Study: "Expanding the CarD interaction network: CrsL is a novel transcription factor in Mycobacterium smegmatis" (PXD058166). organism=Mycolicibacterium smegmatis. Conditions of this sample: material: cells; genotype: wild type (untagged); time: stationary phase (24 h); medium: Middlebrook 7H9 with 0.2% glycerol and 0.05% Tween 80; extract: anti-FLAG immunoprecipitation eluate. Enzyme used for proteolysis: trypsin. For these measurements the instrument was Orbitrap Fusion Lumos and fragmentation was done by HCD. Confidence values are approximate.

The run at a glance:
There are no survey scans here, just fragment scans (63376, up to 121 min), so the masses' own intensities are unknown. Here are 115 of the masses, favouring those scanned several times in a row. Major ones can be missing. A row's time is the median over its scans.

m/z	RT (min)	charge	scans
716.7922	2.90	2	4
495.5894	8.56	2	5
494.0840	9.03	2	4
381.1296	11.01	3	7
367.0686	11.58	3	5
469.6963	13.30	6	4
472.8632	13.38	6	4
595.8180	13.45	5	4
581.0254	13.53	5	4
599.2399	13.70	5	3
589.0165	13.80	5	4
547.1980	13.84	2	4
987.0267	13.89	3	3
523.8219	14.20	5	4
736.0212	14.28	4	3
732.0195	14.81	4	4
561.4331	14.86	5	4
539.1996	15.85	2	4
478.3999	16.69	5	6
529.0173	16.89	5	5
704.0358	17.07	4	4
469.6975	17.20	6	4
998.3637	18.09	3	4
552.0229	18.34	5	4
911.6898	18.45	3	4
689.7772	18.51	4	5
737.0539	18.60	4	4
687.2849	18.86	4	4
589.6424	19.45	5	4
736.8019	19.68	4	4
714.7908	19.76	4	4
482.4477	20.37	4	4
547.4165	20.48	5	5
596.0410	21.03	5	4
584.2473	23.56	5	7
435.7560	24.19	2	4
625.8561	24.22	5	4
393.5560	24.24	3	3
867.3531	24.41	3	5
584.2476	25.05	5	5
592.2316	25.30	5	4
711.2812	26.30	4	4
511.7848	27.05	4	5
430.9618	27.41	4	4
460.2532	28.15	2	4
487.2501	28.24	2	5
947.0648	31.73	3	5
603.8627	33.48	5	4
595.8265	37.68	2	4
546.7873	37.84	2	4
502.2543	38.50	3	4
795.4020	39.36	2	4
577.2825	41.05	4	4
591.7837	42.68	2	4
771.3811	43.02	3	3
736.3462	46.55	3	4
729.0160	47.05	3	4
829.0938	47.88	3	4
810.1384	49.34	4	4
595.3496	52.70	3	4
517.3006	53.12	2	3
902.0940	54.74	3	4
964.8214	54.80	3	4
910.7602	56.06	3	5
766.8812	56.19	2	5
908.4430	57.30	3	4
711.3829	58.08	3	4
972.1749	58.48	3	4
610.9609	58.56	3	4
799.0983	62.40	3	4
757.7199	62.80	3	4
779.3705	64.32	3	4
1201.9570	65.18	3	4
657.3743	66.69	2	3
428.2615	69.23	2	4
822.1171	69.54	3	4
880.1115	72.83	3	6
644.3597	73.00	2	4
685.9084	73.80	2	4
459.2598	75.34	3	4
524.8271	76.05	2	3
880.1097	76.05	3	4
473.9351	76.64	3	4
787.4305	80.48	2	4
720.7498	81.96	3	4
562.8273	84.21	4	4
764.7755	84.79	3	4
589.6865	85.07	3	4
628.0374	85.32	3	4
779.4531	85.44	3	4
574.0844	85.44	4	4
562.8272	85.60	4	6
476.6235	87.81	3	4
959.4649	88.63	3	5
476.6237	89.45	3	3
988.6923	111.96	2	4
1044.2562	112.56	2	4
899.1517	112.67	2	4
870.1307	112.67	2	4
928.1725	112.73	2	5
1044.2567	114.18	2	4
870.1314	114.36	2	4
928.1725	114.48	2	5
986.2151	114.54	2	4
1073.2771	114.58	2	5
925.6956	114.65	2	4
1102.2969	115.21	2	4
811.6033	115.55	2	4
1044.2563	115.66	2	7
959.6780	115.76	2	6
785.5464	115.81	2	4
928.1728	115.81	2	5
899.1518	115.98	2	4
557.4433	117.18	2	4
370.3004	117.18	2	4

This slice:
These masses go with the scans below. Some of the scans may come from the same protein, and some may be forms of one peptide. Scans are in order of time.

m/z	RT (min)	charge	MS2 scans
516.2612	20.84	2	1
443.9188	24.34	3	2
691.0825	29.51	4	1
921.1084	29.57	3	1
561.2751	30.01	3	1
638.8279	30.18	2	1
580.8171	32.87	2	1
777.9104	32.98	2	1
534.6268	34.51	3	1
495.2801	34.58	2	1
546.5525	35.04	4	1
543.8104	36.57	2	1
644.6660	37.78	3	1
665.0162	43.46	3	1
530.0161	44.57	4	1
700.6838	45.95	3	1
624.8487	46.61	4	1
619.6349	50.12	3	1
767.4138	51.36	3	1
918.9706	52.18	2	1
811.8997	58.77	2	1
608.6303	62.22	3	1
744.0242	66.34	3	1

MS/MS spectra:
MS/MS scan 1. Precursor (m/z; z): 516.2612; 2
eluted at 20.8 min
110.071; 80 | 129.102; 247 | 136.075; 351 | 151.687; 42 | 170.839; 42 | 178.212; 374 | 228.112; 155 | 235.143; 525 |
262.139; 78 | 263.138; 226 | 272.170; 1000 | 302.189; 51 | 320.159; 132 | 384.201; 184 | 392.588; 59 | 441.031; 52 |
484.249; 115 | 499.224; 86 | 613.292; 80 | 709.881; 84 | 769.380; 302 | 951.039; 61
Proposed sequence: YVGVEPDPR (confidence 99%)
Protein: Putative methyltransferase (A4ZHU1)
Matched peaks:
110.071; 80 <n/a> | 129.102; 247 <n/a> | 136.075; 351 <immonium Y> | 151.687; 42 <n/a> | 170.839; 42 <n/a> | 178.212; 374 <n/a> | 228.112; 155 <n/a> | 235.143; 525 <a(2)+> |
262.139; 78 <n/a> | 263.138; 226 <b(2)+> | 272.170; 1000 <y(2)+> | 302.189; 51 <n/a> | 320.159; 132 <b(3)+> | 384.201; 184 <n/a> | 392.588; 59 <n/a> | 441.031; 52 <n/a> |
484.249; 115 <y(4)+> | 499.224; 86 <n/a> | 613.292; 80 <y(5)+> | 709.881; 84 <n/a> | 769.380; 302 <y(7)+> | 951.039; 61 <n/a>

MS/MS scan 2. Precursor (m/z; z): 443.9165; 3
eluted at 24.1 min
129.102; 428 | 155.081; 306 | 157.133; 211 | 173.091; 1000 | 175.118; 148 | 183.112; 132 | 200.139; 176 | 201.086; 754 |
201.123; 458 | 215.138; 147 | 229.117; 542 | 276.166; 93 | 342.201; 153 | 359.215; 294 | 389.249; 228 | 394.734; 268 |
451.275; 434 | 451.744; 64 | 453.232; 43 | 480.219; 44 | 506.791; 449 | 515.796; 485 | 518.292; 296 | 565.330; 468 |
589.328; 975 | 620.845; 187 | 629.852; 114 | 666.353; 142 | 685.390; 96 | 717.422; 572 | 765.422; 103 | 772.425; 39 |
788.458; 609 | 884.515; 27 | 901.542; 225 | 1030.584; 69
Proposed sequence: AEVELAKAEITR (confidence 99%)
Protein: Conserved transmembrane protein (MSMEI_6022, I7GG68)
Matched peaks:
129.102; 428 <n/a> | 155.081; 306 <n/a> | 157.133; 211 <n/a> | 173.091; 1000 <a(2)+> | 175.118; 148 <y(1)+> | 183.112; 132 <n/a> | 200.139; 176 <int(AK)> | 201.086; 754 <b(2)+> |
201.123; 458 <int(EV-CO)> | 215.138; 147 <int(IT)> | 229.117; 542 <int(EV)> | 276.166; 93 <y(2)+> | 342.201; 153 <int(VEL)> | 359.215; 294 <y(6)++> | 389.249; 228 <y(3)+> | 394.734; 268 <y(7)++> |
451.275; 434 <y(8)++> | 451.744; 64 <n/a> | 453.232; 43 <n/a> | 480.219; 44 <n/a> | 506.791; 449 <y(9)-H2O++> | 515.796; 485 <y(9)++> | 518.292; 296 <y(4)+> | 565.330; 468 <y(10)++> |
589.328; 975 <y(5)+> | 620.845; 187 <y(11)-H2O++> | 629.852; 114 <y(11)++> | 666.353; 142 <n/a> | 685.390; 96 <n/a> | 717.422; 572 <y(6)+> | 765.422; 103 <n/a> | 772.425; 39 <n/a> |
788.458; 609 <y(7)+> | 884.515; 27 <y(8)-NH3+> | 901.542; 225 <y(8)+> | 1030.584; 69 <y(9)+>

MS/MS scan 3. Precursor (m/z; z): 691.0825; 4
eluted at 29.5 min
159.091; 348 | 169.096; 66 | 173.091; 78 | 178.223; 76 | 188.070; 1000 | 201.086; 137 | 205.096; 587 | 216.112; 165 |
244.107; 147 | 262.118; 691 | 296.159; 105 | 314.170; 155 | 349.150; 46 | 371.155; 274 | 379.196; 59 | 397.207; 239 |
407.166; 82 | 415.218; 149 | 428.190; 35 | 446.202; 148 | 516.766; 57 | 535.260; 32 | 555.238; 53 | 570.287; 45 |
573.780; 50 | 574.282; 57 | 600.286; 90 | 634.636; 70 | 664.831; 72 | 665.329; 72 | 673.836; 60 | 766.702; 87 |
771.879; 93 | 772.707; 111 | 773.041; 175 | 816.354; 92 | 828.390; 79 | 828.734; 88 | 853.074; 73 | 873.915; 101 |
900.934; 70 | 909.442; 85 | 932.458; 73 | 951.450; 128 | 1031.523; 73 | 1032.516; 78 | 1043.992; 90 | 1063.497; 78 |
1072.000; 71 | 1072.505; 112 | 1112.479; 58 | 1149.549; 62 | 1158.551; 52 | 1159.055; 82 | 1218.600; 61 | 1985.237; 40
Proposed sequence: EALTPGHDKTPAQVDADAKPASDPSGW (confidence 99%)
Protein: Conserved transmembrane protein (MSMEI_6022, I7GG68)
Matched peaks:
159.091; 348 <immonium W> | 169.096; 66 <int(PA)> | 173.091; 78 <a(2)+> | 178.223; 76 <n/a> | 188.070; 1000 <n/a> | 201.086; 137 <b(2)+> | 205.096; 587 <y(1)+> | 216.112; 165 <n/a> |
244.107; 147 <y(2)-H2O+> | 262.118; 691 <y(2)+> | 296.159; 105 <b(3)-H2O+> | 314.170; 155 <b(3)+> | 349.150; 46 <y(3)+> | 371.155; 274 <int(PASD)> | 379.196; 59 <n/a> | 397.207; 239 <b(4)-H2O+> |
407.166; 82 <int(PGHD)> | 415.218; 149 <b(4)+> | 428.190; 35 <y(4)-H2O+> | 446.202; 148 <y(4)+> | 516.766; 57 <n/a> | 535.260; 32 <int(PGHDK)> | 555.238; 53 <int(PASDPS)> | 570.287; 45 <n/a> |
573.780; 50 <n/a> | 574.282; 57 <n/a> | 600.286; 90 <n/a> | 634.636; 70 <n/a> | 664.831; 72 <b(13)-H2O++> | 665.329; 72 <b(13)-NH3++> | 673.836; 60 <b(13)++> | 766.702; 87 <n/a> |
771.879; 93 <b(15)-H2O++> | 772.707; 111 <b(23)+++> | 773.041; 175 <b(23)+++ iso1> | 816.354; 92 <y(8)+> | 828.390; 79 <n/a> | 828.734; 88 <n/a> | 853.074; 73 <b(26)+++> | 873.915; 101 <b(17)++> |
900.934; 70 <n/a> | 909.442; 85 <b(18)++> | 932.458; 73 <n/a> | 951.450; 128 <n/a> | 1031.523; 73 <n/a> | 1032.516; 78 <b(10)-H2O+> | 1043.992; 90 <n/a> | 1063.497; 78 <n/a> |
1072.000; 71 <n/a> | 1072.505; 112 <n/a> | 1112.479; 58 <n/a> | 1149.549; 62 <b(23)-H2O++> | 1158.551; 52 <b(23)++> | 1159.055; 82 <b(23)++ iso1> | 1218.600; 61 <b(12)+> | 1985.237; 40 <n/a>

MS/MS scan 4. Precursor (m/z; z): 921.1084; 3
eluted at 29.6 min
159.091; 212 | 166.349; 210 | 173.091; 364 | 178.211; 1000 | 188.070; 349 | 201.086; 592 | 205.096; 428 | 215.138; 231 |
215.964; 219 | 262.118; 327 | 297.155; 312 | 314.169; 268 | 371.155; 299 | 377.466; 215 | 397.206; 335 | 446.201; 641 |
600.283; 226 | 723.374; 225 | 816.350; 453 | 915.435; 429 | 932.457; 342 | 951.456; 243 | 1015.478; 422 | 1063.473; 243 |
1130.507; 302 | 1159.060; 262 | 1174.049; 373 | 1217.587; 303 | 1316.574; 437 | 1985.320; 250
Same neutral mass as scan 3, at another charge and at about the same time. Shared peaks include that scan's b(2)+, b(3)+, y(1)+, y(2)+, y(4)+ and y(8)+.
Proposed sequence: EALTPGHDKTPAQVDADAKPASDPSGW (confidence 90%)
Protein: Conserved transmembrane protein (MSMEI_6022, I7GG68)
Matched peaks:
159.091; 212 <immonium W> | 166.349; 210 <n/a> | 173.091; 364 <a(2)+> | 178.211; 1000 <n/a> | 188.070; 349 <n/a> | 201.086; 592 <b(2)+> | 205.096; 428 <y(1)+> | 215.138; 231 <int(LT)> |
215.964; 219 <n/a> | 262.118; 327 <y(2)+> | 297.155; 312 <int(PAQ)> | 314.169; 268 <b(3)+> | 371.155; 299 <int(PASD)> | 377.466; 215 <n/a> | 397.206; 335 <b(4)-H2O+> | 446.201; 641 <y(4)+> |
600.283; 226 <n/a> | 723.374; 225 <b(14)++> | 816.350; 453 <y(8)+> | 915.435; 429 <prec-NH3+++> | 932.457; 342 <n/a> | 951.456; 243 <n/a> | 1015.478; 422 <y(10)+> | 1063.473; 243 <n/a> |
1130.507; 302 <y(11)+> | 1159.060; 262 <n/a> | 1174.049; 373 <y(23)++> | 1217.587; 303 <n/a> | 1316.574; 437 <y(13)+> | 1985.320; 250 <n/a>

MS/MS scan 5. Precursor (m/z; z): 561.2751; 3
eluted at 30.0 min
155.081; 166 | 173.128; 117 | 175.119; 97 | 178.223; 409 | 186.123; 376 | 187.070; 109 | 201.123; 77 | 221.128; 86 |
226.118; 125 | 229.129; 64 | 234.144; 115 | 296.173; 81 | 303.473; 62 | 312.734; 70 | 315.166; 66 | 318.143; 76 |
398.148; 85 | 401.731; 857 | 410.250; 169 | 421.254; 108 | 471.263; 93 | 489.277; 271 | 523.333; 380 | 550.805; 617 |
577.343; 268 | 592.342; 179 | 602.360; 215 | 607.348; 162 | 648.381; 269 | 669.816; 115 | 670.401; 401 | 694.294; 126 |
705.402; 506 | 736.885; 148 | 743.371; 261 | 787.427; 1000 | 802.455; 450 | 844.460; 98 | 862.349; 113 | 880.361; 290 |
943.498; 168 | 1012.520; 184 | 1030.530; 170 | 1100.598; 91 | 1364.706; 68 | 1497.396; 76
Proposed sequence: EMHAGPAGEPGAGVFVR (confidence 99%)
Protein: Putative methyltransferase (A4ZHU1)
Matched peaks:
155.081; 166 <n/a> | 173.128; 117 <n/a> | 175.119; 97 <y(1)+> | 178.223; 409 <n/a> | 186.123; 376 <n/a> | 187.070; 109 <n/a> | 201.123; 77 <n/a> | 221.128; 86 <n/a> |
226.118; 125 <int(AGP)> | 229.129; 64 <n/a> | 234.144; 115 <n/a> | 296.173; 81 <n/a> | 303.473; 62 <n/a> | 312.734; 70 <n/a> | 315.166; 66 <n/a> | 318.143; 76 <n/a> |
398.148; 85 <b(3)+> | 401.731; 857 <y(8)++> | 410.250; 169 <n/a> | 421.254; 108 <y(3)+> | 471.263; 93 <n/a> | 489.277; 271 <n/a> | 523.333; 380 <n/a> | 550.805; 617 <n/a> |
577.343; 268 <y(5)+> | 592.342; 179 <n/a> | 602.360; 215 <n/a> | 607.348; 162 <n/a> | 648.381; 269 <y(6)+> | 669.816; 115 <n/a> | 670.401; 401 <n/a> | 694.294; 126 <b(7)+> |
705.402; 506 <y(7)+> | 736.885; 148 <n/a> | 743.371; 261 <n/a> | 787.427; 1000 <n/a> | 802.455; 450 <y(8)+> | 844.460; 98 <n/a> | 862.349; 113 <b(9)-H2O+> | 880.361; 290 <b(9)+> |
943.498; 168 <n/a> | 1012.520; 184 <n/a> | 1030.530; 170 <n/a> | 1100.598; 91 <n/a> | 1364.706; 68 <n/a> | 1497.396; 76 <n/a>

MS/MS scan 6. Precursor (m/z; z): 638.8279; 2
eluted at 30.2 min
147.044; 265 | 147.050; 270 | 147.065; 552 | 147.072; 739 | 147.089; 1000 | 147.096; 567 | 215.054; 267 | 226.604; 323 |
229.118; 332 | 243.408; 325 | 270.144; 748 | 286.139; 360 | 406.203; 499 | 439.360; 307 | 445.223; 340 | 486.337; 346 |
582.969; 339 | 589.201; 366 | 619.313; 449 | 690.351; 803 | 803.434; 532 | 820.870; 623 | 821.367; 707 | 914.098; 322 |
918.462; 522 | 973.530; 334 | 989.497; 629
Proposed sequence: STVADLANVSGSR (confidence 99%)
Protein: Probable cytosol aminopeptidase (pepA, A0R069)
Matched peaks:
147.044; 265 <n/a> | 147.050; 270 <n/a> | 147.065; 552 <n/a> | 147.072; 739 <n/a> | 147.089; 1000 <n/a> | 147.096; 567 <n/a> | 215.054; 267 <n/a> | 226.604; 323 <n/a> |
229.118; 332 <n/a> | 243.408; 325 <n/a> | 270.144; 748 <b(3)-H2O+> | 286.139; 360 <int(VAD)> | 406.203; 499 <y(4)+> | 439.360; 307 <n/a> | 445.223; 340 <n/a> | 486.337; 346 <n/a> |
582.969; 339 <n/a> | 589.201; 366 <n/a> | 619.313; 449 <y(6)+> | 690.351; 803 <y(7)+> | 803.434; 532 <y(8)+> | 820.870; 623 <n/a> | 821.367; 707 <n/a> | 914.098; 322 <n/a> |
918.462; 522 <y(9)+> | 973.530; 334 <n/a> | 989.497; 629 <y(10)+>

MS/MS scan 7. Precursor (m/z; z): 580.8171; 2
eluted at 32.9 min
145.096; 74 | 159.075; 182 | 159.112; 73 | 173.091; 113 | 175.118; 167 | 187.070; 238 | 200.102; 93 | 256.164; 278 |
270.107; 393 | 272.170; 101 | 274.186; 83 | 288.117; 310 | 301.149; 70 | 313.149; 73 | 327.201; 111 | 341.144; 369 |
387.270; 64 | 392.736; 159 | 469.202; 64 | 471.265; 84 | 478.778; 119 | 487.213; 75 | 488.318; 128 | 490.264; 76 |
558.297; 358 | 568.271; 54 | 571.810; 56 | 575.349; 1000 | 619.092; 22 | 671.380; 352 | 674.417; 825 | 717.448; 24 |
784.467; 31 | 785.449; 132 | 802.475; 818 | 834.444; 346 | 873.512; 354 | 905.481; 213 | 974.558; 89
Proposed sequence: DATAQVSTLVR (confidence 99%)
Protein: Conserved transmembrane protein (MSMEI_6022, I7GG68)
Matched peaks:
145.096; 74 <int(AT-CO)> | 159.075; 182 <a(2)+> | 159.112; 73 <n/a> | 173.091; 113 <int(AT)> | 175.118; 167 <y(1)+> | 187.070; 238 <b(2)+> | 200.102; 93 <int(AQ)> | 256.164; 278 <n/a> |
270.107; 393 <b(3)-H2O+> | 272.170; 101 <n/a> | 274.186; 83 <y(2)+> | 288.117; 310 <b(3)+> | 301.149; 70 <int(TAQ)> | 313.149; 73 <n/a> | 327.201; 111 <n/a> | 341.144; 369 <b(4)-H2O+> |
387.270; 64 <y(3)+> | 392.736; 159 <y(7)-H2O++> | 469.202; 64 <b(5)-H2O+> | 471.265; 84 <n/a> | 478.778; 119 <y(9)-H2O++> | 487.213; 75 <b(5)+> | 488.318; 128 <y(4)+> | 490.264; 76 <n/a> |
558.297; 358 <n/a> | 568.271; 54 <b(6)-H2O+> | 571.810; 56 <prec-H2O++> | 575.349; 1000 <y(5)+> | 619.092; 22 <n/a> | 671.380; 352 <n/a> | 674.417; 825 <y(6)+> | 717.448; 24 <n/a> |
784.467; 31 <y(7)-H2O+> | 785.449; 132 <y(7)-NH3+> | 802.475; 818 <y(7)+> | 834.444; 346 <n/a> | 873.512; 354 <y(8)+> | 905.481; 213 <n/a> | 974.558; 89 <y(9)+>

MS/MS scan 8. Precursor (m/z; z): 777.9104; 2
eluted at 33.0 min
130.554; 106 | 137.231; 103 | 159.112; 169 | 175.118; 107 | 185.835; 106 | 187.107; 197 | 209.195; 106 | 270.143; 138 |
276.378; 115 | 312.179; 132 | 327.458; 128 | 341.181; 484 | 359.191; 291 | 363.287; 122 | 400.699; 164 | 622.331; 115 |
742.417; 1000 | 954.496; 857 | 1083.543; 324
Proposed sequence: SVTAIEPDPQTLQR (confidence 90%)
Protein: SAM-dependent methyltransferase (MSMEI_4591, I7G5V2)
Matched peaks:
130.554; 106 <n/a> | 137.231; 103 <n/a> | 159.112; 169 <a(2)+> | 175.118; 107 <y(1)+> | 185.835; 106 <n/a> | 187.107; 197 <b(2)+> | 209.195; 106 <n/a> | 270.143; 138 <b(3)-H2O+> |
276.378; 115 <n/a> | 312.179; 132 <n/a> | 327.458; 128 <n/a> | 341.181; 484 <b(4)-H2O+> | 359.191; 291 <b(4)+> | 363.287; 122 <n/a> | 400.699; 164 <n/a> | 622.331; 115 <n/a> |
742.417; 1000 <y(6)+> | 954.496; 857 <y(8)+> | 1083.543; 324 <y(9)+>

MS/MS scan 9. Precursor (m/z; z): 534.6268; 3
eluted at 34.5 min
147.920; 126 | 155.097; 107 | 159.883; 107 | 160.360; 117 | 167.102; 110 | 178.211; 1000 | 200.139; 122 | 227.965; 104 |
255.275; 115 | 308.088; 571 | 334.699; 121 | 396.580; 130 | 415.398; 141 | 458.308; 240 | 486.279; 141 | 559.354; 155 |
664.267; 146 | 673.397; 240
Proposed sequence: MKEEIGAGLNTGIIR (confidence 90%)
Protein: Mmp14a protein (mmpl4a, A0QPF6)
Matched peaks:
147.920; 126 <n/a> | 155.097; 107 <n/a> | 159.883; 107 <n/a> | 160.360; 117 <n/a> | 167.102; 110 <n/a> | 178.211; 1000 <n/a> | 200.139; 122 <n/a> | 227.965; 104 <n/a> |
255.275; 115 <n/a> | 308.088; 571 <n/a> | 334.699; 121 <n/a> | 396.580; 130 <n/a> | 415.398; 141 <n/a> | 458.308; 240 <y(4)+> | 486.279; 141 <y(10)++> | 559.354; 155 <y(5)+> |
664.267; 146 <n/a> | 673.397; 240 <y(6)+>

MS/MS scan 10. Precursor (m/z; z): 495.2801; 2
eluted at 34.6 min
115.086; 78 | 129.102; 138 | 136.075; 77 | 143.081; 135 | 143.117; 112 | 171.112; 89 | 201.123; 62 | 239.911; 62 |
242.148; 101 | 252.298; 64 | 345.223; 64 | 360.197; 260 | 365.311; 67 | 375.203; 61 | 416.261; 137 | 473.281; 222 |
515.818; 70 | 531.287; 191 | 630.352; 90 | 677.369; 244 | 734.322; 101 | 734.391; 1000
Proposed sequence: AAIGGFIGAGR (confidence 99%)
Protein: Tetratricopeptide repeat protein, putative (MSMEG_1855, A0QTI3)
Matched peaks:
115.086; 78 <a(2)+> | 129.102; 138 <n/a> | 136.075; 77 <n/a> | 143.081; 135 <b(2)+> | 143.117; 112 <int(IG-CO)> | 171.112; 89 <int(IG)> | 201.123; 62 <n/a> | 239.911; 62 <n/a> |
242.148; 101 <int(AIG)> | 252.298; 64 <n/a> | 345.223; 64 <n/a> | 360.197; 260 <y(4)+> | 365.311; 67 <n/a> | 375.203; 61 <int(IGGF)> | 416.261; 137 <n/a> | 473.281; 222 <y(5)+> |
515.818; 70 <n/a> | 531.287; 191 <n/a> | 630.352; 90 <b(7)+> | 677.369; 244 <y(7)+> | 734.322; 101 <n/a> | 734.391; 1000 <y(8)+>

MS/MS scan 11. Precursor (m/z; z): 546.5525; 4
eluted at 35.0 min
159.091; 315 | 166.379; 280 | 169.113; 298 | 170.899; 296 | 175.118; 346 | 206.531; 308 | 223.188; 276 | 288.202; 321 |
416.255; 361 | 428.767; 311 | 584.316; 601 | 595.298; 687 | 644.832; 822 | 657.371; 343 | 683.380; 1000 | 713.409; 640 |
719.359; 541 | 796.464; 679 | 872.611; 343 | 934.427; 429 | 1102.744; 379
Proposed sequence: RGVAEAVLVVGVVSNDSNNKR (confidence 90%)
Protein: Probable cytosol aminopeptidase (pepA, A0R069)
Matched peaks:
159.091; 315 <n/a> | 166.379; 280 <n/a> | 169.113; 298 <n/a> | 170.899; 296 <n/a> | 175.118; 346 <y(1)+> | 206.531; 308 <n/a> | 223.188; 276 <n/a> | 288.202; 321 <n/a> |
416.255; 361 <n/a> | 428.767; 311 <n/a> | 584.316; 601 <b(6)+> | 595.298; 687 <y(11)++> | 644.832; 822 <y(12)++> | 657.371; 343 <n/a> | 683.380; 1000 <b(7)+> | 713.409; 640 <n/a> |
719.359; 541 <n/a> | 796.464; 679 <b(8)+> | 872.611; 343 <n/a> | 934.427; 429 <y(8)+> | 1102.744; 379 <n/a>

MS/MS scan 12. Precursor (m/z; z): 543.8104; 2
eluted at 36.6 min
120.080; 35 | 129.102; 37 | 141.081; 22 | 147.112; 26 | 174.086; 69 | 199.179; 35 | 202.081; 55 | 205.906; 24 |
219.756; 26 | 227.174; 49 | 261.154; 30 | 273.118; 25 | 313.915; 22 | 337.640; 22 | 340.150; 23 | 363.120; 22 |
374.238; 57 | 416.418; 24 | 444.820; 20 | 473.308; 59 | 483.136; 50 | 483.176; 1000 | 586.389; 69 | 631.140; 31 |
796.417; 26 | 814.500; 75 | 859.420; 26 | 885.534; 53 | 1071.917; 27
Proposed sequence: NSADLLVLNK (confidence 99%)
Protein: Mmp14a protein (mmpl4a, A0QPF6)
Matched peaks:
120.080; 35 <n/a> | 129.102; 37 <y(1)-H2O+> | 141.081; 22 <n/a> | 147.112; 26 <y(1)+> | 174.086; 69 <a(2)+> | 199.179; 35 <n/a> | 202.081; 55 <b(2)+> | 205.906; 24 <n/a> |
219.756; 26 <n/a> | 227.174; 49 <n/a> | 261.154; 30 <y(2)+> | 273.118; 25 <b(3)+> | 313.915; 22 <n/a> | 337.640; 22 <n/a> | 340.150; 23 <n/a> | 363.120; 22 <n/a> |
374.238; 57 <y(3)+> | 416.418; 24 <n/a> | 444.820; 20 <n/a> | 473.308; 59 <y(4)+> | 483.136; 50 <n/a> | 483.176; 1000 <n/a> | 586.389; 69 <y(5)+> | 631.140; 31 <n/a> |
796.417; 26 <n/a> | 814.500; 75 <y(7)+> | 859.420; 26 <n/a> | 885.534; 53 <y(8)+> | 1071.917; 27 <n/a>

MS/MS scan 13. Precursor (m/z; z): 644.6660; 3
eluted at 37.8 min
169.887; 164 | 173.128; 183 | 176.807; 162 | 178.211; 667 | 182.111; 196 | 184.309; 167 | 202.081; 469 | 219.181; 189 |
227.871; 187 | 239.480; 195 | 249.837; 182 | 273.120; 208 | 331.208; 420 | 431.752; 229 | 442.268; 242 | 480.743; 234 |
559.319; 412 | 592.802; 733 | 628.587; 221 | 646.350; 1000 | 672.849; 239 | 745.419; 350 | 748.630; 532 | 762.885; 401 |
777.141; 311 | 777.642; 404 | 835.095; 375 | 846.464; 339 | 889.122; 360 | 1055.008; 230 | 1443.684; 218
Proposed sequence: SNAPGYQAPTVTVSSSLPR (confidence 90%)
Protein: Probable cytosol aminopeptidase (pepA, A0R069)
Matched peaks:
169.887; 164 <n/a> | 173.128; 183 <n/a> | 176.807; 162 <n/a> | 178.211; 667 <n/a> | 182.111; 196 <n/a> | 184.309; 167 <n/a> | 202.081; 469 <b(2)+> | 219.181; 189 <n/a> |
227.871; 187 <n/a> | 239.480; 195 <n/a> | 249.837; 182 <n/a> | 273.120; 208 <b(3)+> | 331.208; 420 <n/a> | 431.752; 229 <n/a> | 442.268; 242 <n/a> | 480.743; 234 <n/a> |
559.319; 412 <y(5)+> | 592.802; 733 <n/a> | 628.587; 221 <n/a> | 646.350; 1000 <y(6)+> | 672.849; 239 <n/a> | 745.419; 350 <y(7)+> | 748.630; 532 <n/a> | 762.885; 401 <n/a> |
777.141; 311 <n/a> | 777.642; 404 <n/a> | 835.095; 375 <n/a> | 846.464; 339 <y(8)+> | 889.122; 360 <n/a> | 1055.008; 230 <n/a> | 1443.684; 218 <b(15)-NH3+>

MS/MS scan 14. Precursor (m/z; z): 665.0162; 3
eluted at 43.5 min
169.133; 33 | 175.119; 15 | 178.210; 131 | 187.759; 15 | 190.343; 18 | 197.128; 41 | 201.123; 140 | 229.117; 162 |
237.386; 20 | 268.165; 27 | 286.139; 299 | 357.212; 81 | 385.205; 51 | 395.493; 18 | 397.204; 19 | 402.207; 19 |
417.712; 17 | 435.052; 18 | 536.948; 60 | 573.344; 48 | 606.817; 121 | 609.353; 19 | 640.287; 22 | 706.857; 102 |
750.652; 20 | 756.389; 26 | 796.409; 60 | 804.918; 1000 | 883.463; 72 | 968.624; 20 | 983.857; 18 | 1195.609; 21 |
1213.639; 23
Proposed sequence: DIGVPVAEPAENLDEIRR (confidence 90%)
Protein: SAM-dependent methyltransferase (MSMEI_4591, I7G5V2)
Matched peaks:
169.133; 33 <int(VP-CO)> | 175.119; 15 <y(1)+> | 178.210; 131 <n/a> | 187.759; 15 <n/a> | 190.343; 18 <n/a> | 197.128; 41 <int(VP)> | 201.123; 140 <a(2)+> | 229.117; 162 <b(2)+> |
237.386; 20 <n/a> | 268.165; 27 <int(PVA)> | 286.139; 299 <b(3)+> | 357.212; 81 <a(4)+> | 385.205; 51 <b(4)+> | 395.493; 18 <n/a> | 397.204; 19 <int(PVAE)> | 402.207; 19 <n/a> |
417.712; 17 <n/a> | 435.052; 18 <n/a> | 536.948; 60 <n/a> | 573.344; 48 <y(4)+> | 606.817; 121 <y(10)++> | 609.353; 19 <n/a> | 640.287; 22 <int(PAENLD)> | 706.857; 102 <y(12)++> |
750.652; 20 <n/a> | 756.389; 26 <y(13)++> | 796.409; 60 <y(14)-NH3++> | 804.918; 1000 <y(14)++> | 883.463; 72 <n/a> | 968.624; 20 <n/a> | 983.857; 18 <n/a> | 1195.609; 21 <y(10)-NH3+> |
1213.639; 23 <n/a>

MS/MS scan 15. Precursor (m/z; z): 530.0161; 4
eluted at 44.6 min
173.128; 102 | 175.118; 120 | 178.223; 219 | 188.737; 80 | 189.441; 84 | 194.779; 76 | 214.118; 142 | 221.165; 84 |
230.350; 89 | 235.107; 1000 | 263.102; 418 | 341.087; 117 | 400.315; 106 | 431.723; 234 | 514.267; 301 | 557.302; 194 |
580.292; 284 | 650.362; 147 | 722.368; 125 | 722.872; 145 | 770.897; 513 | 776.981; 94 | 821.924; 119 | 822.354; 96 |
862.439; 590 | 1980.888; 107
Proposed sequence: DFVNTPPSHLFPDEFAKR (confidence 90%)
Protein: Probable cytosol aminopeptidase (pepA, A0R069)
Matched peaks:
173.128; 102 <n/a> | 175.118; 120 <y(1)+> | 178.223; 219 <n/a> | 188.737; 80 <n/a> | 189.441; 84 <n/a> | 194.779; 76 <n/a> | 214.118; 142 <int(VN)> | 221.165; 84 <n/a> |
230.350; 89 <n/a> | 235.107; 1000 <a(2)+> | 263.102; 418 <b(2)+> | 341.087; 117 <n/a> | 400.315; 106 <n/a> | 431.723; 234 <y(7)++> | 514.267; 301 <y(13)+++> | 557.302; 194 <n/a> |
580.292; 284 <n/a> | 650.362; 147 <y(5)+> | 722.368; 125 <y(12)++> | 722.872; 145 <y(12)++ iso1> | 770.897; 513 <y(13)++> | 776.981; 94 <n/a> | 821.924; 119 <n/a> | 822.354; 96 <n/a> |
862.439; 590 <y(7)+> | 1980.888; 107 <n/a>

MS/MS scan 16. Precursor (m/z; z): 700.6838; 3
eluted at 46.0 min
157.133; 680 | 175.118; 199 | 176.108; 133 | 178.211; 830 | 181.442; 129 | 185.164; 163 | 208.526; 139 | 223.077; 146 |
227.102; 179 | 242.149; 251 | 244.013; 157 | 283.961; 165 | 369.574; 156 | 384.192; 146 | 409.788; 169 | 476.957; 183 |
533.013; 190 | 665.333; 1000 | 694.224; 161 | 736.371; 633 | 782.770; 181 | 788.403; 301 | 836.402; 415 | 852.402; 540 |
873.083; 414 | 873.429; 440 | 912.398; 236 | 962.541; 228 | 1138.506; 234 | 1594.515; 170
Proposed sequence: SALAQDPDNPELLAGYAQAR (confidence 90%)
Protein: Tetratricopeptide repeat protein, putative (MSMEG_1855, A0QTI3)
Matched peaks:
157.133; 680 <n/a> | 175.118; 199 <y(1)+> | 176.108; 133 <n/a> | 178.211; 830 <n/a> | 181.442; 129 <n/a> | 185.164; 163 <n/a> | 208.526; 139 <n/a> | 223.077; 146 <n/a> |
227.102; 179 <n/a> | 242.149; 251 <int(LAG)> | 244.013; 157 <n/a> | 283.961; 165 <n/a> | 369.574; 156 <n/a> | 384.192; 146 <n/a> | 409.788; 169 <n/a> | 476.957; 183 <n/a> |
533.013; 190 <n/a> | 665.333; 1000 <y(6)+> | 694.224; 161 <n/a> | 736.371; 633 <y(7)+> | 782.770; 181 <n/a> | 788.403; 301 <n/a> | 836.402; 415 <n/a> | 852.402; 540 <n/a> |
873.083; 414 <n/a> | 873.429; 440 <n/a> | 912.398; 236 <b(9)+> | 962.541; 228 <y(9)+> | 1138.506; 234 <b(11)+> | 1594.515; 170 <n/a>

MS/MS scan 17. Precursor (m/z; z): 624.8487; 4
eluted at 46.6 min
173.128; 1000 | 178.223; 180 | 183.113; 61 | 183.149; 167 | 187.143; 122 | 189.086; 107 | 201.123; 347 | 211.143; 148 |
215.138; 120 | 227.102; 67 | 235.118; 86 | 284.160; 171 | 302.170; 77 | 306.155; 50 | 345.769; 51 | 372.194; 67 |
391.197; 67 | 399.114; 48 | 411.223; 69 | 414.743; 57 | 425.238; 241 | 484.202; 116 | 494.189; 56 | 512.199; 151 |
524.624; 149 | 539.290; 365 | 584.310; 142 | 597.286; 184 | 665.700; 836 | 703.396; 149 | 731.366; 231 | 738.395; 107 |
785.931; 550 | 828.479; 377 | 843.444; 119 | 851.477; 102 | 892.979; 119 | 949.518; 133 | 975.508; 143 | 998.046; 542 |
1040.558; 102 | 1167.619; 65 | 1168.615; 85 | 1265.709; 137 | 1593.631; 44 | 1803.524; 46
Proposed sequence: TVTSIPLVDPHAPKPDPSIGDLVK (confidence 90%)
Protein: Conserved transmembrane protein (MSMEI_6022, I7GG68)
Matched peaks:
173.128; 1000 <a(2)+> | 178.223; 180 <n/a> | 183.113; 61 <b(2)-H2O+> | 183.149; 167 <int(IP-CO)> | 187.143; 122 <n/a> | 189.086; 107 <int(TS)> | 201.123; 347 <b(2)+> | 211.143; 148 <int(IP)> |
215.138; 120 <n/a> | 227.102; 67 <n/a> | 235.118; 86 <int(PH)> | 284.160; 171 <b(3)-H2O+> | 302.170; 77 <b(3)+> | 306.155; 50 <int(PHA)> | 345.769; 51 <n/a> | 372.194; 67 <n/a> |
391.197; 67 <n/a> | 399.114; 48 <n/a> | 411.223; 69 <n/a> | 414.743; 57 <y(8)++> | 425.238; 241 <int(PLVD)> | 484.202; 116 <n/a> | 494.189; 56 <n/a> | 512.199; 151 <n/a> |
524.624; 149 <n/a> | 539.290; 365 <n/a> | 584.310; 142 <n/a> | 597.286; 184 <n/a> | 665.700; 836 <y(19)+++> | 703.396; 149 <y(20)+++> | 731.366; 231 <n/a> | 738.395; 107 <n/a> |
785.931; 550 <y(15)++> | 828.479; 377 <y(8)+> | 843.444; 119 <y(16)++> | 851.477; 102 <n/a> | 892.979; 119 <y(17)++> | 949.518; 133 <y(18)++> | 975.508; 143 <n/a> | 998.046; 542 <y(19)++> |
1040.558; 102 <y(10)+> | 1167.619; 65 <n/a> | 1168.615; 85 <n/a> | 1265.709; 137 <y(12)+> | 1593.631; 44 <n/a> | 1803.524; 46 <n/a>

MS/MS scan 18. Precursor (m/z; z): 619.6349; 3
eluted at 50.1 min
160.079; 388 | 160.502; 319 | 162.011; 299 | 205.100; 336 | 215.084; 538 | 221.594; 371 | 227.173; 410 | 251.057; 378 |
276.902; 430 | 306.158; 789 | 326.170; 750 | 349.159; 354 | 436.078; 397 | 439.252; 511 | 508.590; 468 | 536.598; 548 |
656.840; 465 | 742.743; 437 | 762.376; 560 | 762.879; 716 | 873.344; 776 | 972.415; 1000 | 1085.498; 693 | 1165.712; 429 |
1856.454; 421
Proposed sequence: MTTPDILLVEADHDMR (confidence 90%)
Protein: Mmp14a protein (mmpl4a, A0QPF6)
Matched peaks:
160.079; 388 <n/a> | 160.502; 319 <n/a> | 162.011; 299 <n/a> | 205.100; 336 <a(2)+> | 215.084; 538 <b(2)-H2O+> | 221.594; 371 <n/a> | 227.173; 410 <n/a> | 251.057; 378 <n/a> |
276.902; 430 <n/a> | 306.158; 789 <y(2)+> | 326.170; 750 <int(PDI)> | 349.159; 354 <n/a> | 436.078; 397 <n/a> | 439.252; 511 <int(PDIL)> | 508.590; 468 <y(13)+++> | 536.598; 548 <n/a> |
656.840; 465 <n/a> | 742.743; 437 <n/a> | 762.376; 560 <y(13)++> | 762.879; 716 <y(13)++ iso1> | 873.344; 776 <y(7)+> | 972.415; 1000 <y(8)+> | 1085.498; 693 <y(9)+> | 1165.712; 429 <n/a> |
1856.454; 421 <n/a>

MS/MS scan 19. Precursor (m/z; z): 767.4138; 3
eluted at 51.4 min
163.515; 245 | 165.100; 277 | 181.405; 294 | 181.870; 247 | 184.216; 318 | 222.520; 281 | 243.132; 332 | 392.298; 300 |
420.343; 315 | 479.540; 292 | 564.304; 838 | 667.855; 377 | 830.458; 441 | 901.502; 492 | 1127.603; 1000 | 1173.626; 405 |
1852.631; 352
Proposed sequence: VVDRFVAGETVPEALDATAALR (confidence 60%); else none of these (confidence 40%)
Protein: proline dehydrogenase (MSMEI_4989, I7FRM7), if the peptide is right
Matched peaks:
163.515; 245 <n/a> | 165.100; 277 <n/a> | 181.405; 294 <n/a> | 181.870; 247 <n/a> | 184.216; 318 <n/a> | 222.520; 281 <n/a> | 243.132; 332 <n/a> | 392.298; 300 <n/a> |
420.343; 315 <n/a> | 479.540; 292 <n/a> | 564.304; 838 <y(11)++> | 667.855; 377 <n/a> | 830.458; 441 <y(8)+> | 901.502; 492 <y(9)+> | 1127.603; 1000 <y(11)+> | 1173.626; 405 <b(11)+> |
1852.631; 352 <n/a>

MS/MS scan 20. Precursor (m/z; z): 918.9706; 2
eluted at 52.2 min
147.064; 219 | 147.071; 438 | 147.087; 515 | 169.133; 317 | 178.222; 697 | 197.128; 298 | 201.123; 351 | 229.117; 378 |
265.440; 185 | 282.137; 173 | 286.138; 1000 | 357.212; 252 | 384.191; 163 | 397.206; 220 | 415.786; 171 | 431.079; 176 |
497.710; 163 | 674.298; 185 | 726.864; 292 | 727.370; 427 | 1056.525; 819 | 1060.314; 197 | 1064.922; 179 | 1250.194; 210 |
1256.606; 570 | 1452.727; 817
Compared with scan 14, the neutral mass is about 156.10 Da lighter. The peaks in common include that scan's b(2)+ and b(3)+. Shifted by that mass, divided by the ion's charge: that scan's y(14)++ to 726.864 (y(13)++ here).
Proposed sequence: DIGVPVAEPAENLDEIR (confidence 90%)
Protein: SAM-dependent methyltransferase (MSMEI_4591, I7G5V2)
Matched peaks:
147.064; 219 <n/a> | 147.071; 438 <n/a> | 147.087; 515 <n/a> | 169.133; 317 <int(VP-CO)> | 178.222; 697 <n/a> | 197.128; 298 <int(VP)> | 201.123; 351 <a(2)+> | 229.117; 378 <b(2)+> |
265.440; 185 <n/a> | 282.137; 173 <n/a> | 286.138; 1000 <b(3)+> | 357.212; 252 <n/a> | 384.191; 163 <n/a> | 397.206; 220 <int(PVAE)> | 415.786; 171 <n/a> | 431.079; 176 <n/a> |
497.710; 163 <n/a> | 674.298; 185 <n/a> | 726.864; 292 <y(13)++> | 727.370; 427 <y(13)++ iso1> | 1056.525; 819 <y(9)+> | 1060.314; 197 <n/a> | 1064.922; 179 <n/a> | 1250.194; 210 <n/a> |
1256.606; 570 <y(11)+> | 1452.727; 817 <y(13)+>

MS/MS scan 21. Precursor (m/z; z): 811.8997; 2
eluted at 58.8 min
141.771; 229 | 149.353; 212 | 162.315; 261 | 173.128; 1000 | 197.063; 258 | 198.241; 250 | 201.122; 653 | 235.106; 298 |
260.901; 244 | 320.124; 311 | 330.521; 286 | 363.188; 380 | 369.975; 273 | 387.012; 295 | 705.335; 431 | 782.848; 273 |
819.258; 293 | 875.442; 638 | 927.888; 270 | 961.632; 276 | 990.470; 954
Proposed sequence: SLFDGLDGINEVTDK (confidence 90%)
Protein: Mmp14a protein (mmpl4a, A0QPF6)
Matched peaks:
141.771; 229 <n/a> | 149.353; 212 <n/a> | 162.315; 261 <n/a> | 173.128; 1000 <a(2)+> | 197.063; 258 <n/a> | 198.241; 250 <n/a> | 201.122; 653 <b(2)+> | 235.106; 298 <n/a> |
260.901; 244 <n/a> | 320.124; 311 <int(FDG)> | 330.521; 286 <n/a> | 363.188; 380 <y(3)+> | 369.975; 273 <n/a> | 387.012; 295 <n/a> | 705.335; 431 <y(6)+> | 782.848; 273 <n/a> |
819.258; 293 <n/a> | 875.442; 638 <y(8)+> | 927.888; 270 <n/a> | 961.632; 276 <n/a> | 990.470; 954 <y(9)+>

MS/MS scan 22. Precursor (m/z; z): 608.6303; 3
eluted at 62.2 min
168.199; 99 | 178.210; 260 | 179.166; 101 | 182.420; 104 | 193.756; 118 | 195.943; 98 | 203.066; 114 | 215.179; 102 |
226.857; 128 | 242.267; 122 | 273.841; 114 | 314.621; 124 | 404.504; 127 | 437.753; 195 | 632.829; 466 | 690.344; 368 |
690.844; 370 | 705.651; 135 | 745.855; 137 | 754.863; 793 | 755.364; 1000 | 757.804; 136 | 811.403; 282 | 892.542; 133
Proposed sequence: DSIEDFQDFWRPIR (confidence 90%)
Protein: Mmp14a protein (mmpl4a, A0QPF6)
Matched peaks:
168.199; 99 <n/a> | 178.210; 260 <n/a> | 179.166; 101 <n/a> | 182.420; 104 <n/a> | 193.756; 118 <n/a> | 195.943; 98 <n/a> | 203.066; 114 <b(2)+> | 215.179; 102 <n/a> |
226.857; 128 <n/a> | 242.267; 122 <n/a> | 273.841; 114 <n/a> | 314.621; 124 <n/a> | 404.504; 127 <n/a> | 437.753; 195 <y(6)++> | 632.829; 466 <y(9)++> | 690.344; 368 <y(10)++> |
690.844; 370 <y(10)++ iso1> | 705.651; 135 <n/a> | 745.855; 137 <y(11)-H2O++> | 754.863; 793 <y(11)++> | 755.364; 1000 <y(11)++ iso1> | 757.804; 136 <n/a> | 811.403; 282 <y(12)++> | 892.542; 133 <n/a>

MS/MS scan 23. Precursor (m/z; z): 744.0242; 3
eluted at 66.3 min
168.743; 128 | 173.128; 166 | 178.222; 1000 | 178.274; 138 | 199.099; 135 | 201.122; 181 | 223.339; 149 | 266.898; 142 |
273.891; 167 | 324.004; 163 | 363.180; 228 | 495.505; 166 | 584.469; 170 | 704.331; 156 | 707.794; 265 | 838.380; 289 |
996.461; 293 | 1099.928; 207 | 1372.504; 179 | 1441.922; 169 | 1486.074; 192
Proposed sequence: TVLDVGGGPGYFASAFEQAGMR (confidence 60%); else none of these (confidence 40%)
Protein: Putative methyltransferase (A4ZHU1), if the peptide is right
Matched peaks:
168.743; 128 <n/a> | 173.128; 166 <a(2)+> | 178.222; 1000 <n/a> | 178.274; 138 <n/a> | 199.099; 135 <n/a> | 201.122; 181 <b(2)+> | 223.339; 149 <n/a> | 266.898; 142 <n/a> |
273.891; 167 <n/a> | 324.004; 163 <n/a> | 363.180; 228 <y(3)+> | 495.505; 166 <n/a> | 584.469; 170 <n/a> | 704.331; 156 <n/a> | 707.794; 265 <n/a> | 838.380; 289 <y(7)+> |
996.461; 293 <y(9)+> | 1099.928; 207 <n/a> | 1372.504; 179 <n/a> | 1441.922; 169 <n/a> | 1486.074; 192 <n/a>

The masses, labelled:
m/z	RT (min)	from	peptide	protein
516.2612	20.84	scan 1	YVGVEPDPR	Putative methyltransferase (A4ZHU1)
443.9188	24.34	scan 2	AEVELAKAEITR	Conserved transmembrane protein (I7GG68)
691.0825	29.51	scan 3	EALTPGHDKTPAQVDADAKPASDPSGW	Conserved transmembrane protein (I7GG68)
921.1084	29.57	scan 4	EALTPGHDKTPAQVDADAKPASDPSGW	Conserved transmembrane protein (I7GG68)
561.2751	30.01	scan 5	EMHAGPAGEPGAGVFVR	Putative methyltransferase (A4ZHU1)
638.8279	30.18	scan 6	STVADLANVSGSR	pepA
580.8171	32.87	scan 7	DATAQVSTLVR	Conserved transmembrane protein (I7GG68)
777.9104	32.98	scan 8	SVTAIEPDPQTLQR	SAM-dependent methyltransferase (I7G5V2)
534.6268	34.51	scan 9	MKEEIGAGLNTGIIR	mmpl4a
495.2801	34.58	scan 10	AAIGGFIGAGR	Tetratricopeptide repeat protein, putative (A0QTI3)
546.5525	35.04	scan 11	RGVAEAVLVVGVVSNDSNNKR	pepA
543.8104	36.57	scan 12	NSADLLVLNK	mmpl4a
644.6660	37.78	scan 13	SNAPGYQAPTVTVSSSLPR	pepA
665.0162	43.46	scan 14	DIGVPVAEPAENLDEIRR	SAM-dependent methyltransferase (I7G5V2)
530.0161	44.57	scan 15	DFVNTPPSHLFPDEFAKR	pepA
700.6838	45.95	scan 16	SALAQDPDNPELLAGYAQAR	Tetratricopeptide repeat protein, putative (A0QTI3)
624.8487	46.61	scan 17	TVTSIPLVDPHAPKPDPSIGDLVK	Conserved transmembrane protein (I7GG68)
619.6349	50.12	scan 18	MTTPDILLVEADHDMR	mmpl4a
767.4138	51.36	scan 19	VVDRFVAGETVPEALDATAALR (uncertain)	proline dehydrogenase (I7FRM7), if the peptide is right
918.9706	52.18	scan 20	DIGVPVAEPAENLDEIR	SAM-dependent methyltransferase (I7G5V2)
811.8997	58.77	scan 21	SLFDGLDGINEVTDK	mmpl4a
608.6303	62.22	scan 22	DSIEDFQDFWRPIR	mmpl4a
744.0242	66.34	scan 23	TVLDVGGGPGYFASAFEQAGMR (uncertain)	Putative methyltransferase (A4ZHU1), if the peptide is right

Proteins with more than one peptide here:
- Scans 1 and 5: 2 peptides of Putative methyltransferase (A4ZHU1). These scans cover residues 83-108 of its 254 residues. Scan 23 may belong here too.
- Scans 2, 3, 4, 7 and 17: 4 peptides of Conserved transmembrane protein (MSMEI_6022, I7GG68). These scans cover residues 13-59 and 143-169 of its 169 residues.
- Scans 6, 11, 13 and 15: 4 peptides of Probable cytosol aminopeptidase (pepA, A0R069). These scans cover residues 4-43, 205-222 and 444-456 of its 519 residues.
- Scans 8, 14 and 20: 3 peptides of SAM-dependent methyltransferase (MSMEI_4591, I7G5V2). These scans cover residues 48-61 and 156-173 of its 200 residues.
- Scans 9, 12, 18, 21 and 22: 5 peptides of Mmp14a protein (mmpl4a, A0QPF6). These scans cover residues 434-459, 561-574, 594-608 and 850-864 of its 960 residues.
- Scans 10 and 16: 2 peptides of Tetratricopeptide repeat protein, putative (MSMEG_1855, A0QTI3). These scans cover residues 30-49 and 193-203 of its 340 residues.